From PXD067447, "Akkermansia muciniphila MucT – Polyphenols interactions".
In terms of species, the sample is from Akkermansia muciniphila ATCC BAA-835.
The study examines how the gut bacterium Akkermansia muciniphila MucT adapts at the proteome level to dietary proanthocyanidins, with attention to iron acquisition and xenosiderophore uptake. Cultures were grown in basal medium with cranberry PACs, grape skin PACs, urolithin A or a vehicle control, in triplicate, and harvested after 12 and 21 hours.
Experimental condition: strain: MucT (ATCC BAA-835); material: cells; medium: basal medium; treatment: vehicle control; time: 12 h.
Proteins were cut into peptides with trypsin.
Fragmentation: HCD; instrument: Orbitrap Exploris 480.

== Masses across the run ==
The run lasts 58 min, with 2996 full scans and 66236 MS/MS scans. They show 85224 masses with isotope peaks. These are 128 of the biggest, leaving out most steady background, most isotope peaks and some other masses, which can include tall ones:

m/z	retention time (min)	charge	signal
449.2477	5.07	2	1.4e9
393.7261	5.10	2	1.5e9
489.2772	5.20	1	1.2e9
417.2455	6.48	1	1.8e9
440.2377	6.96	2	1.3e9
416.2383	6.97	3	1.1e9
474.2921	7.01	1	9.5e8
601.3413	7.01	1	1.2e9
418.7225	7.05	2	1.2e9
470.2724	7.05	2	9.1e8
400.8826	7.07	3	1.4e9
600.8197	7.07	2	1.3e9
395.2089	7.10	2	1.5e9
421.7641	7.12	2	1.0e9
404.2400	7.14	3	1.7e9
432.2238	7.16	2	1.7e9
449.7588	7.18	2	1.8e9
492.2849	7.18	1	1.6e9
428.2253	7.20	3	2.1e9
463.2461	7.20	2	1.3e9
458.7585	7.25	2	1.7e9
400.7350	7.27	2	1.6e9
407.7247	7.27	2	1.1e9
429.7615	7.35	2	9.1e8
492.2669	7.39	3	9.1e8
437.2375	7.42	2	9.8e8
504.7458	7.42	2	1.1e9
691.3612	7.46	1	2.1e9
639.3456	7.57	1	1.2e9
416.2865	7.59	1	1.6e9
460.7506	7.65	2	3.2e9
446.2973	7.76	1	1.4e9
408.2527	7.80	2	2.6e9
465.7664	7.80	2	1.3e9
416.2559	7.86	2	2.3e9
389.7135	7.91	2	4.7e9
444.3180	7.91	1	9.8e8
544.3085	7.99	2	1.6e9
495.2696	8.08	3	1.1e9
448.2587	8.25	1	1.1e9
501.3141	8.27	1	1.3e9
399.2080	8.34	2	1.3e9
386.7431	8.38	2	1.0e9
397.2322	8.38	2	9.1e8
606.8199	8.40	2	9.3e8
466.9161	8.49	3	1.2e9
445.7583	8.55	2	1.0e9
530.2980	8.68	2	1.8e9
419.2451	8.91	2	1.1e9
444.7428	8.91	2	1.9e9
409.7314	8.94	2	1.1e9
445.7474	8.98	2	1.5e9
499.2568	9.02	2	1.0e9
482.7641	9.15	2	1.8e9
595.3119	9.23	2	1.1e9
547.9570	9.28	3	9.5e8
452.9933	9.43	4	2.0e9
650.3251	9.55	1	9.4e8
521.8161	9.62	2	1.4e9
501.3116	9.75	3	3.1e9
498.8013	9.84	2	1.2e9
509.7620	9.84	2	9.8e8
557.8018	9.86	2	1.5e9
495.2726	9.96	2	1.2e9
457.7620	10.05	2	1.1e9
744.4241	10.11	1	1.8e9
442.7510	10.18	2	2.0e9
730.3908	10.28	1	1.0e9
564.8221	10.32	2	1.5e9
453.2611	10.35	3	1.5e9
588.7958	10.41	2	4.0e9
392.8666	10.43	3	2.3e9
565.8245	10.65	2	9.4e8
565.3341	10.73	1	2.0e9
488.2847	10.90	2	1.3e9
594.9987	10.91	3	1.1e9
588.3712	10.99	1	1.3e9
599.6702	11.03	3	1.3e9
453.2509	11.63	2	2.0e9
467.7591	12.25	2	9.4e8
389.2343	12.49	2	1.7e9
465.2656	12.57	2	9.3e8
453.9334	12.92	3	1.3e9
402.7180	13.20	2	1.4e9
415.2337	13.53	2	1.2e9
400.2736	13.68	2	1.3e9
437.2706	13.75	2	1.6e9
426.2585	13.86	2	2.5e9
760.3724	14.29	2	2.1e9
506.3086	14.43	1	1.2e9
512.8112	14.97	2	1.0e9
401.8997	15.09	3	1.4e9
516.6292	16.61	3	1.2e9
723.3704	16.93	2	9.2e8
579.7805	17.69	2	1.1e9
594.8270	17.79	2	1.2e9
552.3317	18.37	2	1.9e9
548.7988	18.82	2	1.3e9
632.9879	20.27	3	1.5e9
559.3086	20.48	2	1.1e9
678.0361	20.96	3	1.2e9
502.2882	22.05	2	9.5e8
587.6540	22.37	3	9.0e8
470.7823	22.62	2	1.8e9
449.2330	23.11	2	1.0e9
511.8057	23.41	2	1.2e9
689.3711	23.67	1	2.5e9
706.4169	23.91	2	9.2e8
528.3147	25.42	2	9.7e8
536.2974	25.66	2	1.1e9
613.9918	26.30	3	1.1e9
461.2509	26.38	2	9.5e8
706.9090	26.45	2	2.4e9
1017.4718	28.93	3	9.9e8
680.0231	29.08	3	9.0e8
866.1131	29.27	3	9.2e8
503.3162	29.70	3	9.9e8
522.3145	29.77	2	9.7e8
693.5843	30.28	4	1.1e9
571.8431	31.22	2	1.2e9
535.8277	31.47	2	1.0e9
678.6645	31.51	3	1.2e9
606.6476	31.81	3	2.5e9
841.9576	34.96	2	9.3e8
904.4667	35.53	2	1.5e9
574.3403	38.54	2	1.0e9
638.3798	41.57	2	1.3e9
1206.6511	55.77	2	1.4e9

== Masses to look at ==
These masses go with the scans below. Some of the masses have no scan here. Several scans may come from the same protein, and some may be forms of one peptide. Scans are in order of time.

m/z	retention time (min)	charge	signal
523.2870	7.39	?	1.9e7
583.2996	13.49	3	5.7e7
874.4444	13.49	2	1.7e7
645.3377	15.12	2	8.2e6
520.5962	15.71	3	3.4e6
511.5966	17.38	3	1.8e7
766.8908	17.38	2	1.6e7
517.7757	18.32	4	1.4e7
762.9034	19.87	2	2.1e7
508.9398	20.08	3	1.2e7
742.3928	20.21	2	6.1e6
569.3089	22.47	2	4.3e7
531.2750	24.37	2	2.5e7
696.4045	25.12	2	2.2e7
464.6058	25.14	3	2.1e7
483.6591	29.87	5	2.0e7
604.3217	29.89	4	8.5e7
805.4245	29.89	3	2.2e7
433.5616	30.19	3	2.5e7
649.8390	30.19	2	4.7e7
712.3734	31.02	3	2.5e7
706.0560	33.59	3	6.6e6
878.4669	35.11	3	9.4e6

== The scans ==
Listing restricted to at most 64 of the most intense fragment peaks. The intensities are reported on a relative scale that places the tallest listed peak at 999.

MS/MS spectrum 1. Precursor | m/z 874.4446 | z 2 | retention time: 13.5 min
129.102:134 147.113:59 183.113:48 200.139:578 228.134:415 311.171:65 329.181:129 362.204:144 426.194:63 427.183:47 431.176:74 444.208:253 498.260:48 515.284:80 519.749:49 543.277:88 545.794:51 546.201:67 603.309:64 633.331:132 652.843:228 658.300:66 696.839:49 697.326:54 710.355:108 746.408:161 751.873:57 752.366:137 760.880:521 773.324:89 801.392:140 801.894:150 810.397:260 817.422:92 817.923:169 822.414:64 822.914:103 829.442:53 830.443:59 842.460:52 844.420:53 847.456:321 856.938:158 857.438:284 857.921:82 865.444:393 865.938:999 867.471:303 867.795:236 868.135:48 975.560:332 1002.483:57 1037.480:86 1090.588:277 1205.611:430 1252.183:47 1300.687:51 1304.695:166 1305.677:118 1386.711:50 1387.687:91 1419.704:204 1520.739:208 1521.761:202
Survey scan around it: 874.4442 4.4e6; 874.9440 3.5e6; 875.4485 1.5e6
Leading candidate: NLTDVDDKTIRDSQK (99%)
Source protein: Cysteine--tRNA ligase (cysS, B2UQX2)
Ions assigned: 129.102: y1-H2O, 147.113: y1, 200.139: a2, 228.134: b2, 311.171: b3-H2O, 329.181: b3, 362.204: y3, 426.194: b4-H2O, 427.183: b4-NH3, 431.176: TDVD internal, 444.208: b4, 515.284: a5, 543.277: b5, 545.794: y9++, 603.309: y10++, 633.331: y5, 652.843: y11++, 658.300: b6, 710.355: y12++, 746.408: y6, 751.873: y13-H2O++, 752.366: y13-NH3++, 760.880: y13++, 773.324: b7, 801.392: b14++, 801.894: b14++ isotope, 817.422: y14++, 817.923: y14++ isotope, 829.442: y7-H2O, 830.443: y7-NH3, 847.456: y7, 865.444: precursor-H2O++, 865.938: precursor-NH3++, 975.560: y8, 1002.483: b9, 1090.588: y9, 1205.611: y10, 1304.695: y11, 1419.704: y12, 1520.739: y13

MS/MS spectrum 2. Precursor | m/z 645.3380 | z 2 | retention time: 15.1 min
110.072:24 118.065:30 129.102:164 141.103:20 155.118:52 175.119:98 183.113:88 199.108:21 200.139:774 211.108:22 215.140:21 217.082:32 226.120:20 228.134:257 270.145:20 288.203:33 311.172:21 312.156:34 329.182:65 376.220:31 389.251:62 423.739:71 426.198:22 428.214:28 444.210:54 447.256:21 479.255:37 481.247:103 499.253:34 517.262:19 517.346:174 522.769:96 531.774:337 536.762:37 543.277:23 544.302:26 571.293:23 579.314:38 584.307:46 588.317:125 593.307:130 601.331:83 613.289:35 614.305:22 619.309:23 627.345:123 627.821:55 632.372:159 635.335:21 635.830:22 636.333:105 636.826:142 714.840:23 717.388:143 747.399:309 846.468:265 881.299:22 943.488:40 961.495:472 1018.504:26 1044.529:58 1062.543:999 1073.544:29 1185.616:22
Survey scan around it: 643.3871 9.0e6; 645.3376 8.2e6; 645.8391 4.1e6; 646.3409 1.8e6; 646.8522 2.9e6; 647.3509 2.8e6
Compared with scan 1, the neutral mass is about 458.21 Da lighter. Shared peaks include scan 1's b2, b3, b4 and b5. Moved by the same mass: that scan's y5 to 175.119 (y1 here), y6 to 288.203 (y2 here), y7 to 389.251 (y3 here), y8 to 517.346 (y4 here), y9 to 632.372 (y5 here).
Leading candidate: NLTDVDDKTIR (99%)
Source protein: Cysteine--tRNA ligase (cysS, B2UQX2)
Ions assigned: 175.119: y1, 200.139: a2, 211.108: b2-NH3, 215.140: LT internal, 217.082: TD internal, 228.134: b2, 288.203: y2, 311.172: b3-H2O, 312.156: b3-NH3, 329.182: b3, 389.251: y3, 423.739: y7++, 426.198: b4-H2O, 444.210: b4, 481.247: y8++, 517.346: y4, 522.769: y9-H2O++, 531.774: y9++, 543.277: b5, 579.314: y10-H2O++, 588.317: y10++, 632.372: y5, 636.333: precursor-H2O++, 636.826: precursor-NH3++, 747.399: y6, 846.468: y7, 943.488: y8-H2O, 961.495: y8, 1044.529: y9-H2O, 1062.543: y9

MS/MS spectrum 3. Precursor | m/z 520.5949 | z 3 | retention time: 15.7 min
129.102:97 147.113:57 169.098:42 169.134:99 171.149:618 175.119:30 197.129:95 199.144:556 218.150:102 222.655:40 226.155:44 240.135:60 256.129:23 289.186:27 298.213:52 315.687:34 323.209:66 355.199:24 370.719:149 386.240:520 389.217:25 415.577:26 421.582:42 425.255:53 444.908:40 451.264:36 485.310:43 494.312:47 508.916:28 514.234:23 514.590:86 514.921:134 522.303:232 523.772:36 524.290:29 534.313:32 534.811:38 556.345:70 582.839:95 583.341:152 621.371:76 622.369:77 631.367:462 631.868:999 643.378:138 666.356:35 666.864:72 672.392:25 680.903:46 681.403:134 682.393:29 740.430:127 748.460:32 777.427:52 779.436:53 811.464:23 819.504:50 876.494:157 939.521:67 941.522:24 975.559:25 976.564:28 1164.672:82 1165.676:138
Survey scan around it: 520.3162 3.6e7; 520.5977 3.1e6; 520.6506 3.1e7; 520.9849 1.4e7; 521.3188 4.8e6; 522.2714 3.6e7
Leading candidate: QNRDWTEADRLR (90%)
Source protein: Cysteine--tRNA ligase (cysS, B2UQX2)
Ions assigned: 175.119: y1, 222.655: y3++, 315.687: y5++, 514.234: b4, 514.590: precursor-H2O+++, 514.921: precursor-NH3+++, 523.772: y8++
Likely also present: VVVPPKGAAPSAVPAAK (3+, m/z 520.31): 147.113: y1, 199.144: b2, 218.150: y2, 289.186: y3, 298.213: b3, 386.240: y4, 485.310: y5, 556.345: y6, 643.378: y7, 740.430: y8, 811.464: y9, 819.504: b9, 939.521: y11, 1164.672: y13

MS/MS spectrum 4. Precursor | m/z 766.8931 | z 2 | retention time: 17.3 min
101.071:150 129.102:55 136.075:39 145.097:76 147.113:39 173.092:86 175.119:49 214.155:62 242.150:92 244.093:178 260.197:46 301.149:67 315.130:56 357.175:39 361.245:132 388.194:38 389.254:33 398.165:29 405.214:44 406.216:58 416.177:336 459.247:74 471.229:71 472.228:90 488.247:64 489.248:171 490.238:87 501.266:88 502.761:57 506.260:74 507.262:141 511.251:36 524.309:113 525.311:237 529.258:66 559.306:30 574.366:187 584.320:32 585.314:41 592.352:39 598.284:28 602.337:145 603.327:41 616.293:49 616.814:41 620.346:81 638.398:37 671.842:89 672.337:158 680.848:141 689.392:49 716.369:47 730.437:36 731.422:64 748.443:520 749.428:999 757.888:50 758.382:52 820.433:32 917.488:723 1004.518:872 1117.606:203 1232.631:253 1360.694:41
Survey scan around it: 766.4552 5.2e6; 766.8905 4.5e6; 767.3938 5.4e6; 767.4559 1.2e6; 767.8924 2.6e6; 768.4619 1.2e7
Leading candidate: TAQDISPMDGKTLR (99%)
Source protein: Cysteine--tRNA ligase (cysS, B2UQX2)
Ions assigned: 101.071: immonium Q, 145.097: a2, 173.092: b2, 175.119: y1, 244.093: QD internal, 301.149: b3, 315.130: AQD internal, 357.175: QDI internal, 389.254: y3, 398.165: b4-H2O, 416.177: b4, 459.247: y8++, 501.266: a5, 502.761: y9++, 511.251: b5-H2O, 529.258: b5, 559.306: y10++, 574.366: y5, 598.284: b6-H2O, 616.293: b6, 616.814: y11++, 671.842: y12-H2O++, 672.337: y12-NH3++, 680.848: y12++, 689.392: y6, 716.369: y13++, 757.888: precursor-H2O++, 758.382: precursor-NH3++, 820.433: y7, 917.488: y8, 1004.518: y9, 1117.606: y10, 1232.631: y11, 1360.694: y12

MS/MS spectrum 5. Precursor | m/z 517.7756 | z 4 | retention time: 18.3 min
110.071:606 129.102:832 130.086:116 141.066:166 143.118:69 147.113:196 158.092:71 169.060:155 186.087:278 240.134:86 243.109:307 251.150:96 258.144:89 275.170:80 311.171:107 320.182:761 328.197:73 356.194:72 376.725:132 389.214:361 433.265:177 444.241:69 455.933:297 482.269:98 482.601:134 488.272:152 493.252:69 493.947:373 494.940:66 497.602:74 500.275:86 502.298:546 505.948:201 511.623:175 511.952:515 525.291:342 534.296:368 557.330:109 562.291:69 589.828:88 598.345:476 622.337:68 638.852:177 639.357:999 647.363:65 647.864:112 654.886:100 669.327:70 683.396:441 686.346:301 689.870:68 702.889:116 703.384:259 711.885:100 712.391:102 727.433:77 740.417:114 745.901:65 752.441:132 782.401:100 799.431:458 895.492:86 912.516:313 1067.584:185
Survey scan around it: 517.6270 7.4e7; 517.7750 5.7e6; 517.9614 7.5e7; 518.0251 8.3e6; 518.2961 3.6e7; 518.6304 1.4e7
Leading candidate: LSHLDERELDLGKTANTR (60%)
Source protein: Cysteine--tRNA ligase (cysS, B2UQX2), if the peptide is right
Ions assigned: 110.071: immonium H, 158.092: y1-NH3, 488.272: y9++, 562.291: y5
Likely also present: ANGLKSDLIHINQK (3+, m/z 517.63): 147.113: y1, 186.087: b2, 243.109: b3, 275.170: y2, 356.194: b4, 389.214: y3, 502.298: y4, 639.357: y5, 686.346: b7, 752.441: y6, 799.431: b8, 912.516: b9, 1067.584: y9

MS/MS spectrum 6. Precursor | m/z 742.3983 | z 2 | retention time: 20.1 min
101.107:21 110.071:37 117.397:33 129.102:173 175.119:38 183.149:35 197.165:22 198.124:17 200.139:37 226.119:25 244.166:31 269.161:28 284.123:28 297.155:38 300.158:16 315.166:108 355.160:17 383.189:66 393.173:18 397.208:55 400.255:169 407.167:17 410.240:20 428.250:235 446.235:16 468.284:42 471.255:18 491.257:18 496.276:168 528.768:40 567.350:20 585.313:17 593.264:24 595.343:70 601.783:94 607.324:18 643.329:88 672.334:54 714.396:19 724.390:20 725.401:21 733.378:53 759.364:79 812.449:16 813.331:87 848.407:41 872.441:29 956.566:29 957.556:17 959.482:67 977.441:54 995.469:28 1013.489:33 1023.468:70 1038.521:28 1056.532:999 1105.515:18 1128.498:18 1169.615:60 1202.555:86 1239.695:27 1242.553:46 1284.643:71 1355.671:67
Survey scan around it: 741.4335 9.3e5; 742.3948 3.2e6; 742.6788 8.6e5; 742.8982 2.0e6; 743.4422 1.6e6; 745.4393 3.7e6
Leading candidate: KADIPSLSPEEAAR (90%)
Source protein: Cysteine--tRNA ligase (cysS, B2UQX2)
Ions assigned: 101.107: a1, 175.119: y1, 200.139: b2, 297.155: b3-H2O, 300.158: ADI internal, 315.166: b3, 397.208: ADIP internal, 400.255: a4, 410.240: b4-H2O, 428.250: b4, 446.235: y4, 528.768: y10++, 585.313: y11++, 672.334: y6, 759.364: y7, 812.449: b8, 872.441: y8, 959.482: y9, 1038.521: y10-H2O, 1056.532: y10, 1169.615: y11, 1284.643: y12, 1355.671: y13

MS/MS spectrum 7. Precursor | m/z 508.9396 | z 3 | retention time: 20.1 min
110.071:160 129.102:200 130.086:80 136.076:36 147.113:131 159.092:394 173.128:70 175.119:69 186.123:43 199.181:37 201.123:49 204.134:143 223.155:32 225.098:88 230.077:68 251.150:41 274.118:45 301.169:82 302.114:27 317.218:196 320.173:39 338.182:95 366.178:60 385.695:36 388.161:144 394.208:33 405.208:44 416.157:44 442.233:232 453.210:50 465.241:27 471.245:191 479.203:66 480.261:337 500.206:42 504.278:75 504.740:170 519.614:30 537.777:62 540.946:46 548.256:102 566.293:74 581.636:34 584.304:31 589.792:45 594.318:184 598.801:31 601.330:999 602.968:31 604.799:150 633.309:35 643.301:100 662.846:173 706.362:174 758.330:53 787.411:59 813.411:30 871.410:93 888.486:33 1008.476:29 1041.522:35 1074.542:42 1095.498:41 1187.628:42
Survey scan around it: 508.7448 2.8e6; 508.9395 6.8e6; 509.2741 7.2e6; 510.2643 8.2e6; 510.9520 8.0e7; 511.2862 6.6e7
Leading candidate: LSHLDERELDLGK (98%)
Source protein: Cysteine--tRNA ligase (cysS, B2UQX2)
Ions assigned: 110.071: immonium H, 129.102: y1-H2O, 130.086: y1-NH3, 147.113: y1, 173.128: a2, 186.123: y2-H2O, 201.123: b2, 204.134: y2, 317.218: y3, 320.173: b3-H2O, 338.182: b3, 366.178: HLD internal, 442.233: y11+++, 453.210: SHLD internal, 471.245: y12+++, 480.261: y8++, 537.777: y9++, 566.293: b5, 594.318: y10++, 604.799: b10++, 662.846: y11++, 706.362: y12++, 1074.542: y9, 1187.628: y10
Likely also present: GGDWPVTER (2+, m/z 508.74): 175.119: y1, 230.077: b3, 405.208: y3, 416.157: b4, 504.278: y4, 601.330: y5, 787.411: y6

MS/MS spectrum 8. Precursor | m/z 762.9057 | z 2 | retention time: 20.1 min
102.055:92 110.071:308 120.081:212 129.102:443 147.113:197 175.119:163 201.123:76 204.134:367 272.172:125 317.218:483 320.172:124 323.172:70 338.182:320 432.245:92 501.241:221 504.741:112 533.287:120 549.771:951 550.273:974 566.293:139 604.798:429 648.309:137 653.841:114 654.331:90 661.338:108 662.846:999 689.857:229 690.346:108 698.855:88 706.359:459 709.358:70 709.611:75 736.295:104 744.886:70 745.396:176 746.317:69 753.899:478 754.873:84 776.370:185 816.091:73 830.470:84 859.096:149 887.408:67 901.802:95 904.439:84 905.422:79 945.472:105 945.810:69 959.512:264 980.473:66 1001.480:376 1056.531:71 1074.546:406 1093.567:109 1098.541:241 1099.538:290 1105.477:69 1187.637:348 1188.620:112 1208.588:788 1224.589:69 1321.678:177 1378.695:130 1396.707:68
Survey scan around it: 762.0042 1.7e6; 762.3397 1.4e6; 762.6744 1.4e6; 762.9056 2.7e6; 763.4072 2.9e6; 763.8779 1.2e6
Same neutral mass as scan 7, at another charge and at about the same time. Recurring here: scan 7's b5, b10++, y1, y2, y3, y9, y11++ and y12++.
Leading candidate: LSHLDERELDLGK (99%)
Source protein: Cysteine--tRNA ligase (cysS, B2UQX2)
Ions assigned: 102.055: immonium E, 110.071: immonium H, 129.102: y1-H2O, 147.113: y1, 201.123: b2, 204.134: y2, 317.218: y3, 320.172: b3-H2O, 338.182: b3, 432.245: y4, 566.293: b5, 604.798: b10++, 653.841: y11-H2O++, 654.331: y11-NH3++, 661.338: b11++, 662.846: y11++, 689.857: b12++, 706.359: y12++, 753.899: precursor-H2O++, 830.470: y7, 959.512: y8, 980.473: b8, 1056.531: y9-H2O, 1074.546: y9, 1093.567: b9, 1208.588: b10, 1321.678: b11, 1378.695: b12

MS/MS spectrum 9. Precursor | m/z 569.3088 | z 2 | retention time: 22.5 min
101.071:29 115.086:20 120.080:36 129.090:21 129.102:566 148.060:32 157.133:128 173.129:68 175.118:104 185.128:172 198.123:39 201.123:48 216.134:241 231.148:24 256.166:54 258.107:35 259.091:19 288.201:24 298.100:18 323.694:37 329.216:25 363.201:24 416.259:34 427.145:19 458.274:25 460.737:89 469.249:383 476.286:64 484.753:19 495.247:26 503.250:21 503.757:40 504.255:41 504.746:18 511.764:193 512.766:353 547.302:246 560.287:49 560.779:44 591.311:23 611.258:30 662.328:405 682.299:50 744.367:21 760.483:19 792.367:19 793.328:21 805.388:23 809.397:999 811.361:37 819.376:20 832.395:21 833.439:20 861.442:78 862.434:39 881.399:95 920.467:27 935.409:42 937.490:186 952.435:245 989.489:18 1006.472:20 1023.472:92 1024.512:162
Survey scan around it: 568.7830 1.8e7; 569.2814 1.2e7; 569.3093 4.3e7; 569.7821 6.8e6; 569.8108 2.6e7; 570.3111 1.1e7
Leading candidate: LSKFDMQLR (99%)
Source protein: Cysteine--tRNA ligase (cysS, B2UQX2)
Ions assigned: 101.071: immonium Q, 120.080: immonium F, 173.129: a2, 175.118: y1, 198.123: SK-H2O internal, 201.123: b2, 216.134: SK internal, 288.201: y2, 329.216: b3, 363.201: SKF internal, 416.259: y3, 458.274: b4-H2O, 460.737: y7-NH3++, 469.249: y7++, 476.286: b4, 503.757: y8-H2O++, 504.255: y8-NH3++, 512.766: y8++, 547.302: y4, 591.311: b5, 662.328: y5, 792.367: y6-NH3, 809.397: y6, 832.395: b7-H2O, 920.467: y7-NH3, 937.490: y7, 1024.512: y8

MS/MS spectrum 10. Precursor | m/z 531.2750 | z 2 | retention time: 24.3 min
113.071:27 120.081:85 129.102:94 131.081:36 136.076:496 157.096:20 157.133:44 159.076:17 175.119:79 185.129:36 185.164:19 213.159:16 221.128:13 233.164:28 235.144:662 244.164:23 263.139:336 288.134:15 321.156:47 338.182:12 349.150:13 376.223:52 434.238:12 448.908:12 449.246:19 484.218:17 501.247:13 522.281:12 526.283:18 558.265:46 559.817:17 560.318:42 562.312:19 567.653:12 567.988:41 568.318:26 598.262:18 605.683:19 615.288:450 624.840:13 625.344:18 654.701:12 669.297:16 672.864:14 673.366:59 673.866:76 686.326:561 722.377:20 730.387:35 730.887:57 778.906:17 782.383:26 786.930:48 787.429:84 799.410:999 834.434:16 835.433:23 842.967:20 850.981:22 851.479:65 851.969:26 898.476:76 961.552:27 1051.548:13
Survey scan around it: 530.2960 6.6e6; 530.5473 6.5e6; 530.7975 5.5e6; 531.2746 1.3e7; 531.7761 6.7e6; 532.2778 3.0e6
Leading candidate: YVLAGGYYR (99%)
Source protein: Cysteine--tRNA ligase (cysS, B2UQX2)
Ions assigned: 136.076: immonium Y, 157.133: LA-CO internal, 175.119: y1, 185.129: LA internal, 185.164: VL-CO internal, 213.159: VL internal, 235.144: a2, 263.139: b2, 321.156: y2-NH3, 338.182: y2, 349.150: AGGY internal, 376.223: b3, 484.218: y3-NH3, 501.247: y3, 558.265: y4, 598.262: y5-NH3, 615.288: y5, 669.297: y6-NH3, 686.326: y6, 782.383: y7-NH3, 799.410: y7, 898.476: y8

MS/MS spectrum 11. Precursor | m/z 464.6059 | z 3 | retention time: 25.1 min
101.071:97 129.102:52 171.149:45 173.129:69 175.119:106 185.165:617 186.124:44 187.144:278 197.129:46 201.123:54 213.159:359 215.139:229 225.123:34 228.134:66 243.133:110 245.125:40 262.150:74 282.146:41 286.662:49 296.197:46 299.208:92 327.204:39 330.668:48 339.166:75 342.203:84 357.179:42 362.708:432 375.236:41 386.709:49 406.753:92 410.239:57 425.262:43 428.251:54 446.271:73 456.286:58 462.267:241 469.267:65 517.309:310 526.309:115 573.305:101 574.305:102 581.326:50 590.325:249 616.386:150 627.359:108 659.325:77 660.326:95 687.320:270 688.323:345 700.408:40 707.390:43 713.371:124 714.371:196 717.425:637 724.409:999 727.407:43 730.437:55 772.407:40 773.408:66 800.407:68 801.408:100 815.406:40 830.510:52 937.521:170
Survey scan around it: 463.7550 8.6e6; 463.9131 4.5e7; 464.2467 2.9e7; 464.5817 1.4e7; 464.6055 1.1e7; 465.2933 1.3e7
Leading candidate: VLELGGVPTTHIR (99%)
Source protein: Cysteine--tRNA ligase (cysS, B2UQX2)
Ions assigned: 175.119: y1, 185.165: a2, 213.159: b2, 228.134: LGG internal, 327.204: LGGV internal, 342.203: b3, 357.179: ELGG internal, 362.708: y6++, 425.262: y3, 469.267: y9++, 526.309: y4, 581.326: y11-H2O++, 590.325: y11++, 627.359: y5, 707.390: y6-NH3, 724.409: y6, 937.521: y9
Likely also present: GWRDTAIQSLSR (3+, m/z 463.91): 262.150: y2, 375.236: y3, 462.267: y4, 687.320: b6, 800.407: b7

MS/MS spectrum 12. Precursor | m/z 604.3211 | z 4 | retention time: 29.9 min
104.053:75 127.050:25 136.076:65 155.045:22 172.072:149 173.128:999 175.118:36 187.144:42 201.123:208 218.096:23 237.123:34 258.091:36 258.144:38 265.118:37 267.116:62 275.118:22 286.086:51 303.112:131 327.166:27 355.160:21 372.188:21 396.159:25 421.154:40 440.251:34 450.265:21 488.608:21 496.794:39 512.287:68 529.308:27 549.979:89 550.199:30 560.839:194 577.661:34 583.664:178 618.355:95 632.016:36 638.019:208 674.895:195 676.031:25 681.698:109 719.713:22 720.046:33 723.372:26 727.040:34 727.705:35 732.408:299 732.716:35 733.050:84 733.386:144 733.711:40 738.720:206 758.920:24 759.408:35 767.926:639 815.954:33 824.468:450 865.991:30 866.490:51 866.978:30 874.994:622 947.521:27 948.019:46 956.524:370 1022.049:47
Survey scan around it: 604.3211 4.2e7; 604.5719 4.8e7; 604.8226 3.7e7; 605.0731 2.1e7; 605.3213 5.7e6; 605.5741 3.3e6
Leading candidate: SLGNMYTLADLDKLGHRPSAVR (99%)
Source protein: Cysteine--tRNA ligase (cysS, B2UQX2)
Ions assigned: 104.053: immonium M, 136.076: immonium Y, 172.072: GN internal, 173.128: a2, 175.118: y1, 201.123: b2, 237.123: YT-CO internal, 258.144: b3, 265.118: YT internal, 303.112: GNM internal, 355.160: b4-NH3, 372.188: b4, 396.159: MYT internal, 440.251: y8++, 450.265: y12+++, 488.608: y13+++, 496.794: y9++, 512.287: y14+++, 529.308: y5, 549.979: y15+++, 560.839: y10++, 583.664: y16+++, 618.355: y11++, 638.019: y17+++, 674.895: y12++, 681.698: y18+++, 719.713: y19+++, 720.046: y19+++ isotope, 732.408: y13++, 738.720: y20+++, 758.920: y14-H2O++, 759.408: y14-NH3++, 767.926: y14++, 815.954: y15-NH3++, 824.468: y15++, 865.991: y16-H2O++, 866.490: y16-H2O++ isotope, 874.994: y16++, 947.521: y17-H2O++, 948.019: y17-NH3++, 956.524: y17++, 1022.049: y18++

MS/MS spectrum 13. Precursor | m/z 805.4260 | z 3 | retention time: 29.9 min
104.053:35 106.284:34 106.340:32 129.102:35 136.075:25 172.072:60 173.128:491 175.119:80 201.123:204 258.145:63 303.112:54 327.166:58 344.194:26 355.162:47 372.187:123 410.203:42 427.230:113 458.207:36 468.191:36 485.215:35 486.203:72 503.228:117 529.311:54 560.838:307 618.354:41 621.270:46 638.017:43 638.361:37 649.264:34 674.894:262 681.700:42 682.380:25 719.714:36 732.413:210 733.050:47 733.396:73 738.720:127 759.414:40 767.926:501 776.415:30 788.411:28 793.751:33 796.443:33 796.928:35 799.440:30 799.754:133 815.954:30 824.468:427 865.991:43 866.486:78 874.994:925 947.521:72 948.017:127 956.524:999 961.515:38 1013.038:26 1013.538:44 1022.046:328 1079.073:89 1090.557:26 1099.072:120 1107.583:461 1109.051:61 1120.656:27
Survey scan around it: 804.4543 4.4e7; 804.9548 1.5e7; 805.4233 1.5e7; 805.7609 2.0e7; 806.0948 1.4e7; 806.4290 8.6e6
The same neutral mass as scan 12, in a different charge state and at about the same time. Shared peaks include scan 12's y13++, y14++, y15++, y16++, y17++, y18++, y19+++ and y20+++.
Leading candidate: SLGNMYTLADLDKLGHRPSAVR (99%)
Source protein: Cysteine--tRNA ligase (cysS, B2UQX2)
Ions assigned: 104.053: immonium M, 136.075: immonium Y, 172.072: GN internal, 173.128: a2, 175.119: y1, 201.123: b2, 258.145: b3, 303.112: GNM internal, 344.194: a4, 355.162: b4-NH3, 372.187: b4, 485.215: b5-H2O, 486.203: b5-NH3, 503.228: b5, 529.311: y5, 560.838: y10++, 618.354: y11++, 649.264: b6-NH3, 674.894: y12++, 719.714: y19+++, 732.413: y13++, 738.720: y20+++, 759.414: y14-NH3++, 767.926: y14++, 776.415: y21+++, 799.754: precursor-NH3+++, 815.954: y15-NH3++, 824.468: y15++, 865.991: y16-H2O++, 866.486: y16-NH3++, 874.994: y16++, 947.521: y17-H2O++, 948.017: y17-NH3++, 956.524: y17++, 1013.038: y18-H2O++, 1013.538: y18-NH3++, 1022.046: y18++, 1079.073: y19++, 1099.072: y20-NH3++, 1107.583: y20++

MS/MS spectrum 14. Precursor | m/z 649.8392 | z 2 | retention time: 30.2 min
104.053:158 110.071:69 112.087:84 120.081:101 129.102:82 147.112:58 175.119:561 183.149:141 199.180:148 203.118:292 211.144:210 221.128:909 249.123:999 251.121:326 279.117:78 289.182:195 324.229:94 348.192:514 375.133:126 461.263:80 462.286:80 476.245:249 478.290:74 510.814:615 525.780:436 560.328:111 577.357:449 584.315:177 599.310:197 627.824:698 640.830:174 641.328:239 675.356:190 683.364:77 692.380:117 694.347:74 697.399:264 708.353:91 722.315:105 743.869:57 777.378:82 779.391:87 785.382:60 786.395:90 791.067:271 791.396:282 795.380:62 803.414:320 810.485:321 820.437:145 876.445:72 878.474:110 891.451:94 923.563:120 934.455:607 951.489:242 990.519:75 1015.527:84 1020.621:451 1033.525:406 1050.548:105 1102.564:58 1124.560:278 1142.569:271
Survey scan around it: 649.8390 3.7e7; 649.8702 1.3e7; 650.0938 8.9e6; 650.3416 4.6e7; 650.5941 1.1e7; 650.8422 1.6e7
Leading candidate: TFVMQDVFRR (99%)
Source protein: Cysteine--tRNA ligase (cysS, B2UQX2)
Ions assigned: 104.053: immonium M, 112.087: immonium R-NH3, 120.081: immonium F, 175.119: y1, 221.128: a2, 249.123: b2, 348.192: b3, 375.133: MQD internal, 461.263: y3-NH3, 476.245: y7++, 478.290: y3, 525.780: y8++, 560.328: y4-NH3, 577.357: y4, 599.310: y9++, 640.830: precursor-H2O++, 641.328: precursor-NH3++, 675.356: y5-NH3, 692.380: y5, 722.315: b6, 803.414: y6-NH3, 820.437: y6, 934.455: y7-NH3, 951.489: y7, 1033.525: y8-NH3, 1050.548: y8, 1124.560: b9
Likely also present: FMPLLLSHNVK (2+, m/z 649.87): 147.112: y1, 279.117: b2, 584.315: y5, 697.399: y6, 810.485: y7, 923.563: y8, 1020.621: y9

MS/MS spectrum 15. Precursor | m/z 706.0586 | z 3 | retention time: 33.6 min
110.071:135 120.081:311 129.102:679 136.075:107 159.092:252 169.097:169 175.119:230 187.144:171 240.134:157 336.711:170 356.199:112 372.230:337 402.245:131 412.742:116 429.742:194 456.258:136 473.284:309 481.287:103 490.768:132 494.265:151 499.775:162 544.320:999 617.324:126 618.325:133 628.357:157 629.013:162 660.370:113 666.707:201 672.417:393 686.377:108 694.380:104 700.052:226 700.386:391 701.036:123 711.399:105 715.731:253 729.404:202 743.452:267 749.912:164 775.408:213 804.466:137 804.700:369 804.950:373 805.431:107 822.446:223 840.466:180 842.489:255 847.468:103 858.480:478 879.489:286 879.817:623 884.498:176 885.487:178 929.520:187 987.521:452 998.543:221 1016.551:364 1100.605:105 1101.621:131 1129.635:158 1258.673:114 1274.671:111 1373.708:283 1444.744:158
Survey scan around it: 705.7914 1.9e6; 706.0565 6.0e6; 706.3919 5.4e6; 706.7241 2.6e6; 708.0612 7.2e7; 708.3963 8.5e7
Leading candidate: RPLNFTLSSLEDAKAALNR (99%)
Source protein: Cysteine--tRNA ligase (cysS, B2UQX2)
Ions assigned: 120.081: immonium F, 175.119: y1, 336.711: y6++, 356.199: b6-H2O++, 372.230: y7++, 402.245: y3, 412.742: b7-H2O++, 429.742: y8++, 456.258: y4-NH3, 473.284: y4, 481.287: b4, 494.265: y9++, 499.775: b9-H2O++, 544.320: y5, 628.357: b5, 672.417: y6, 694.380: y13++, 700.052: precursor-H2O+++, 700.386: precursor-NH3+++, 711.399: b6-H2O, 729.404: b6, 743.452: y7, 822.446: b15++, 840.466: y8-H2O, 842.489: b7, 858.480: y8, 929.520: b8, 987.521: y9, 998.543: b9-H2O, 1016.551: b9, 1100.605: y10, 1129.635: b10, 1258.673: b11, 1274.671: y12, 1373.708: b12, 1444.744: b13

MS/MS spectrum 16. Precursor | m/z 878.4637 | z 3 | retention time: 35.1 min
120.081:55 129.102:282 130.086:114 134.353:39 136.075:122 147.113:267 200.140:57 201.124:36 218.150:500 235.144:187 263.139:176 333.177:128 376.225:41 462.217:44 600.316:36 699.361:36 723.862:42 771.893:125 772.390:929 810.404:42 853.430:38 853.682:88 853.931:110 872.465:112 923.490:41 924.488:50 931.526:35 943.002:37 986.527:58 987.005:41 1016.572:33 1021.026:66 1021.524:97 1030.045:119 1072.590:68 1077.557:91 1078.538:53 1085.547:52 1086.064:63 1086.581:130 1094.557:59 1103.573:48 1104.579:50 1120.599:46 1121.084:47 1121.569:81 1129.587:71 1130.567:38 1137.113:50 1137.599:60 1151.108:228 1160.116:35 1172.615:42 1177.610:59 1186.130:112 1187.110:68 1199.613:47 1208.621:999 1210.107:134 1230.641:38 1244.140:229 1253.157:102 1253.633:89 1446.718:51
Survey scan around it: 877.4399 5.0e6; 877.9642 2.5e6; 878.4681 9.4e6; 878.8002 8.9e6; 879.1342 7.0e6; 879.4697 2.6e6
Leading candidate: YVLAGGYYRRPLNFTLSSLEDAK (90%)
Source protein: Cysteine--tRNA ligase (cysS, B2UQX2)
Ions assigned: 120.081: immonium F, 129.102: y1-H2O, 130.086: y1-NH3, 136.075: immonium Y, 147.113: y1, 200.140: y2-H2O, 201.124: y2-NH3, 218.150: y2, 235.144: a2, 263.139: b2, 333.177: y3, 376.225: b3, 462.217: y4, 600.316: b10++, 872.465: precursor-H2O+++, 943.002: b16++, 986.527: b17++, 1021.026: b18-H2O++, 1021.524: b18-NH3++, 1030.045: b18++, 1085.547: y19-NH3++, 1086.581: b19++, 1121.084: y20-NH3++, 1129.587: y20++, 1151.108: b20++, 1177.610: y21-NH3++, 1186.130: y21++, 1208.621: b21++, 1244.140: b22++

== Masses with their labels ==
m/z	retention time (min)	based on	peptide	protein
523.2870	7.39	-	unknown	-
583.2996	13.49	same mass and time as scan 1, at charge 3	NLTDVDDKTIRDSQK	cysS
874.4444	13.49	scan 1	NLTDVDDKTIRDSQK	cysS
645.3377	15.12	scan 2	NLTDVDDKTIR	cysS
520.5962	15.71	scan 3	QNRDWTEADRLR	cysS
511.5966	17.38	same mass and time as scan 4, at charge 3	TAQDISPMDGKTLR	cysS
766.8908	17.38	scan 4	TAQDISPMDGKTLR	cysS
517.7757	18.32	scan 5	LSHLDERELDLGKTANTR (uncertain)	cysS, if the peptide is right
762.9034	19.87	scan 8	LSHLDERELDLGK	cysS
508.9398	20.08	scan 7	LSHLDERELDLGK	cysS
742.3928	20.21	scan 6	KADIPSLSPEEAAR	cysS
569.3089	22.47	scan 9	LSKFDMQLR	cysS
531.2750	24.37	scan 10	YVLAGGYYR	cysS
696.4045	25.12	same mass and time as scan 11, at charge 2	VLELGGVPTTHIR	cysS
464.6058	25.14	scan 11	VLELGGVPTTHIR	cysS
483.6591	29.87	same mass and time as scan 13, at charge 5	SLGNMYTLADLDKLGHRPSAVR	cysS
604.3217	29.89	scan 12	SLGNMYTLADLDKLGHRPSAVR	cysS
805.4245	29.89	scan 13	SLGNMYTLADLDKLGHRPSAVR	cysS
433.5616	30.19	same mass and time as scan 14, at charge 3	TFVMQDVFRR	cysS
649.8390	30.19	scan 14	TFVMQDVFRR	cysS
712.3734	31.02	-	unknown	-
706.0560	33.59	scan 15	RPLNFTLSSLEDAKAALNR	cysS
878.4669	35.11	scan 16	YVLAGGYYRRPLNFTLSSLEDAK	cysS

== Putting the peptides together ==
- Scans 1, 2, 3, 4, 6, 7, 8, 9, 10, 11, 12, 13, 14, 15 and 16: 13 peptides of Cysteine--tRNA ligase (cysS, B2UQX2). These scans cover residues 11-24, 43-80, 155-167, 277-335, 385-398 and 438-449 of its 471 residues. Scan 5 may belong here too.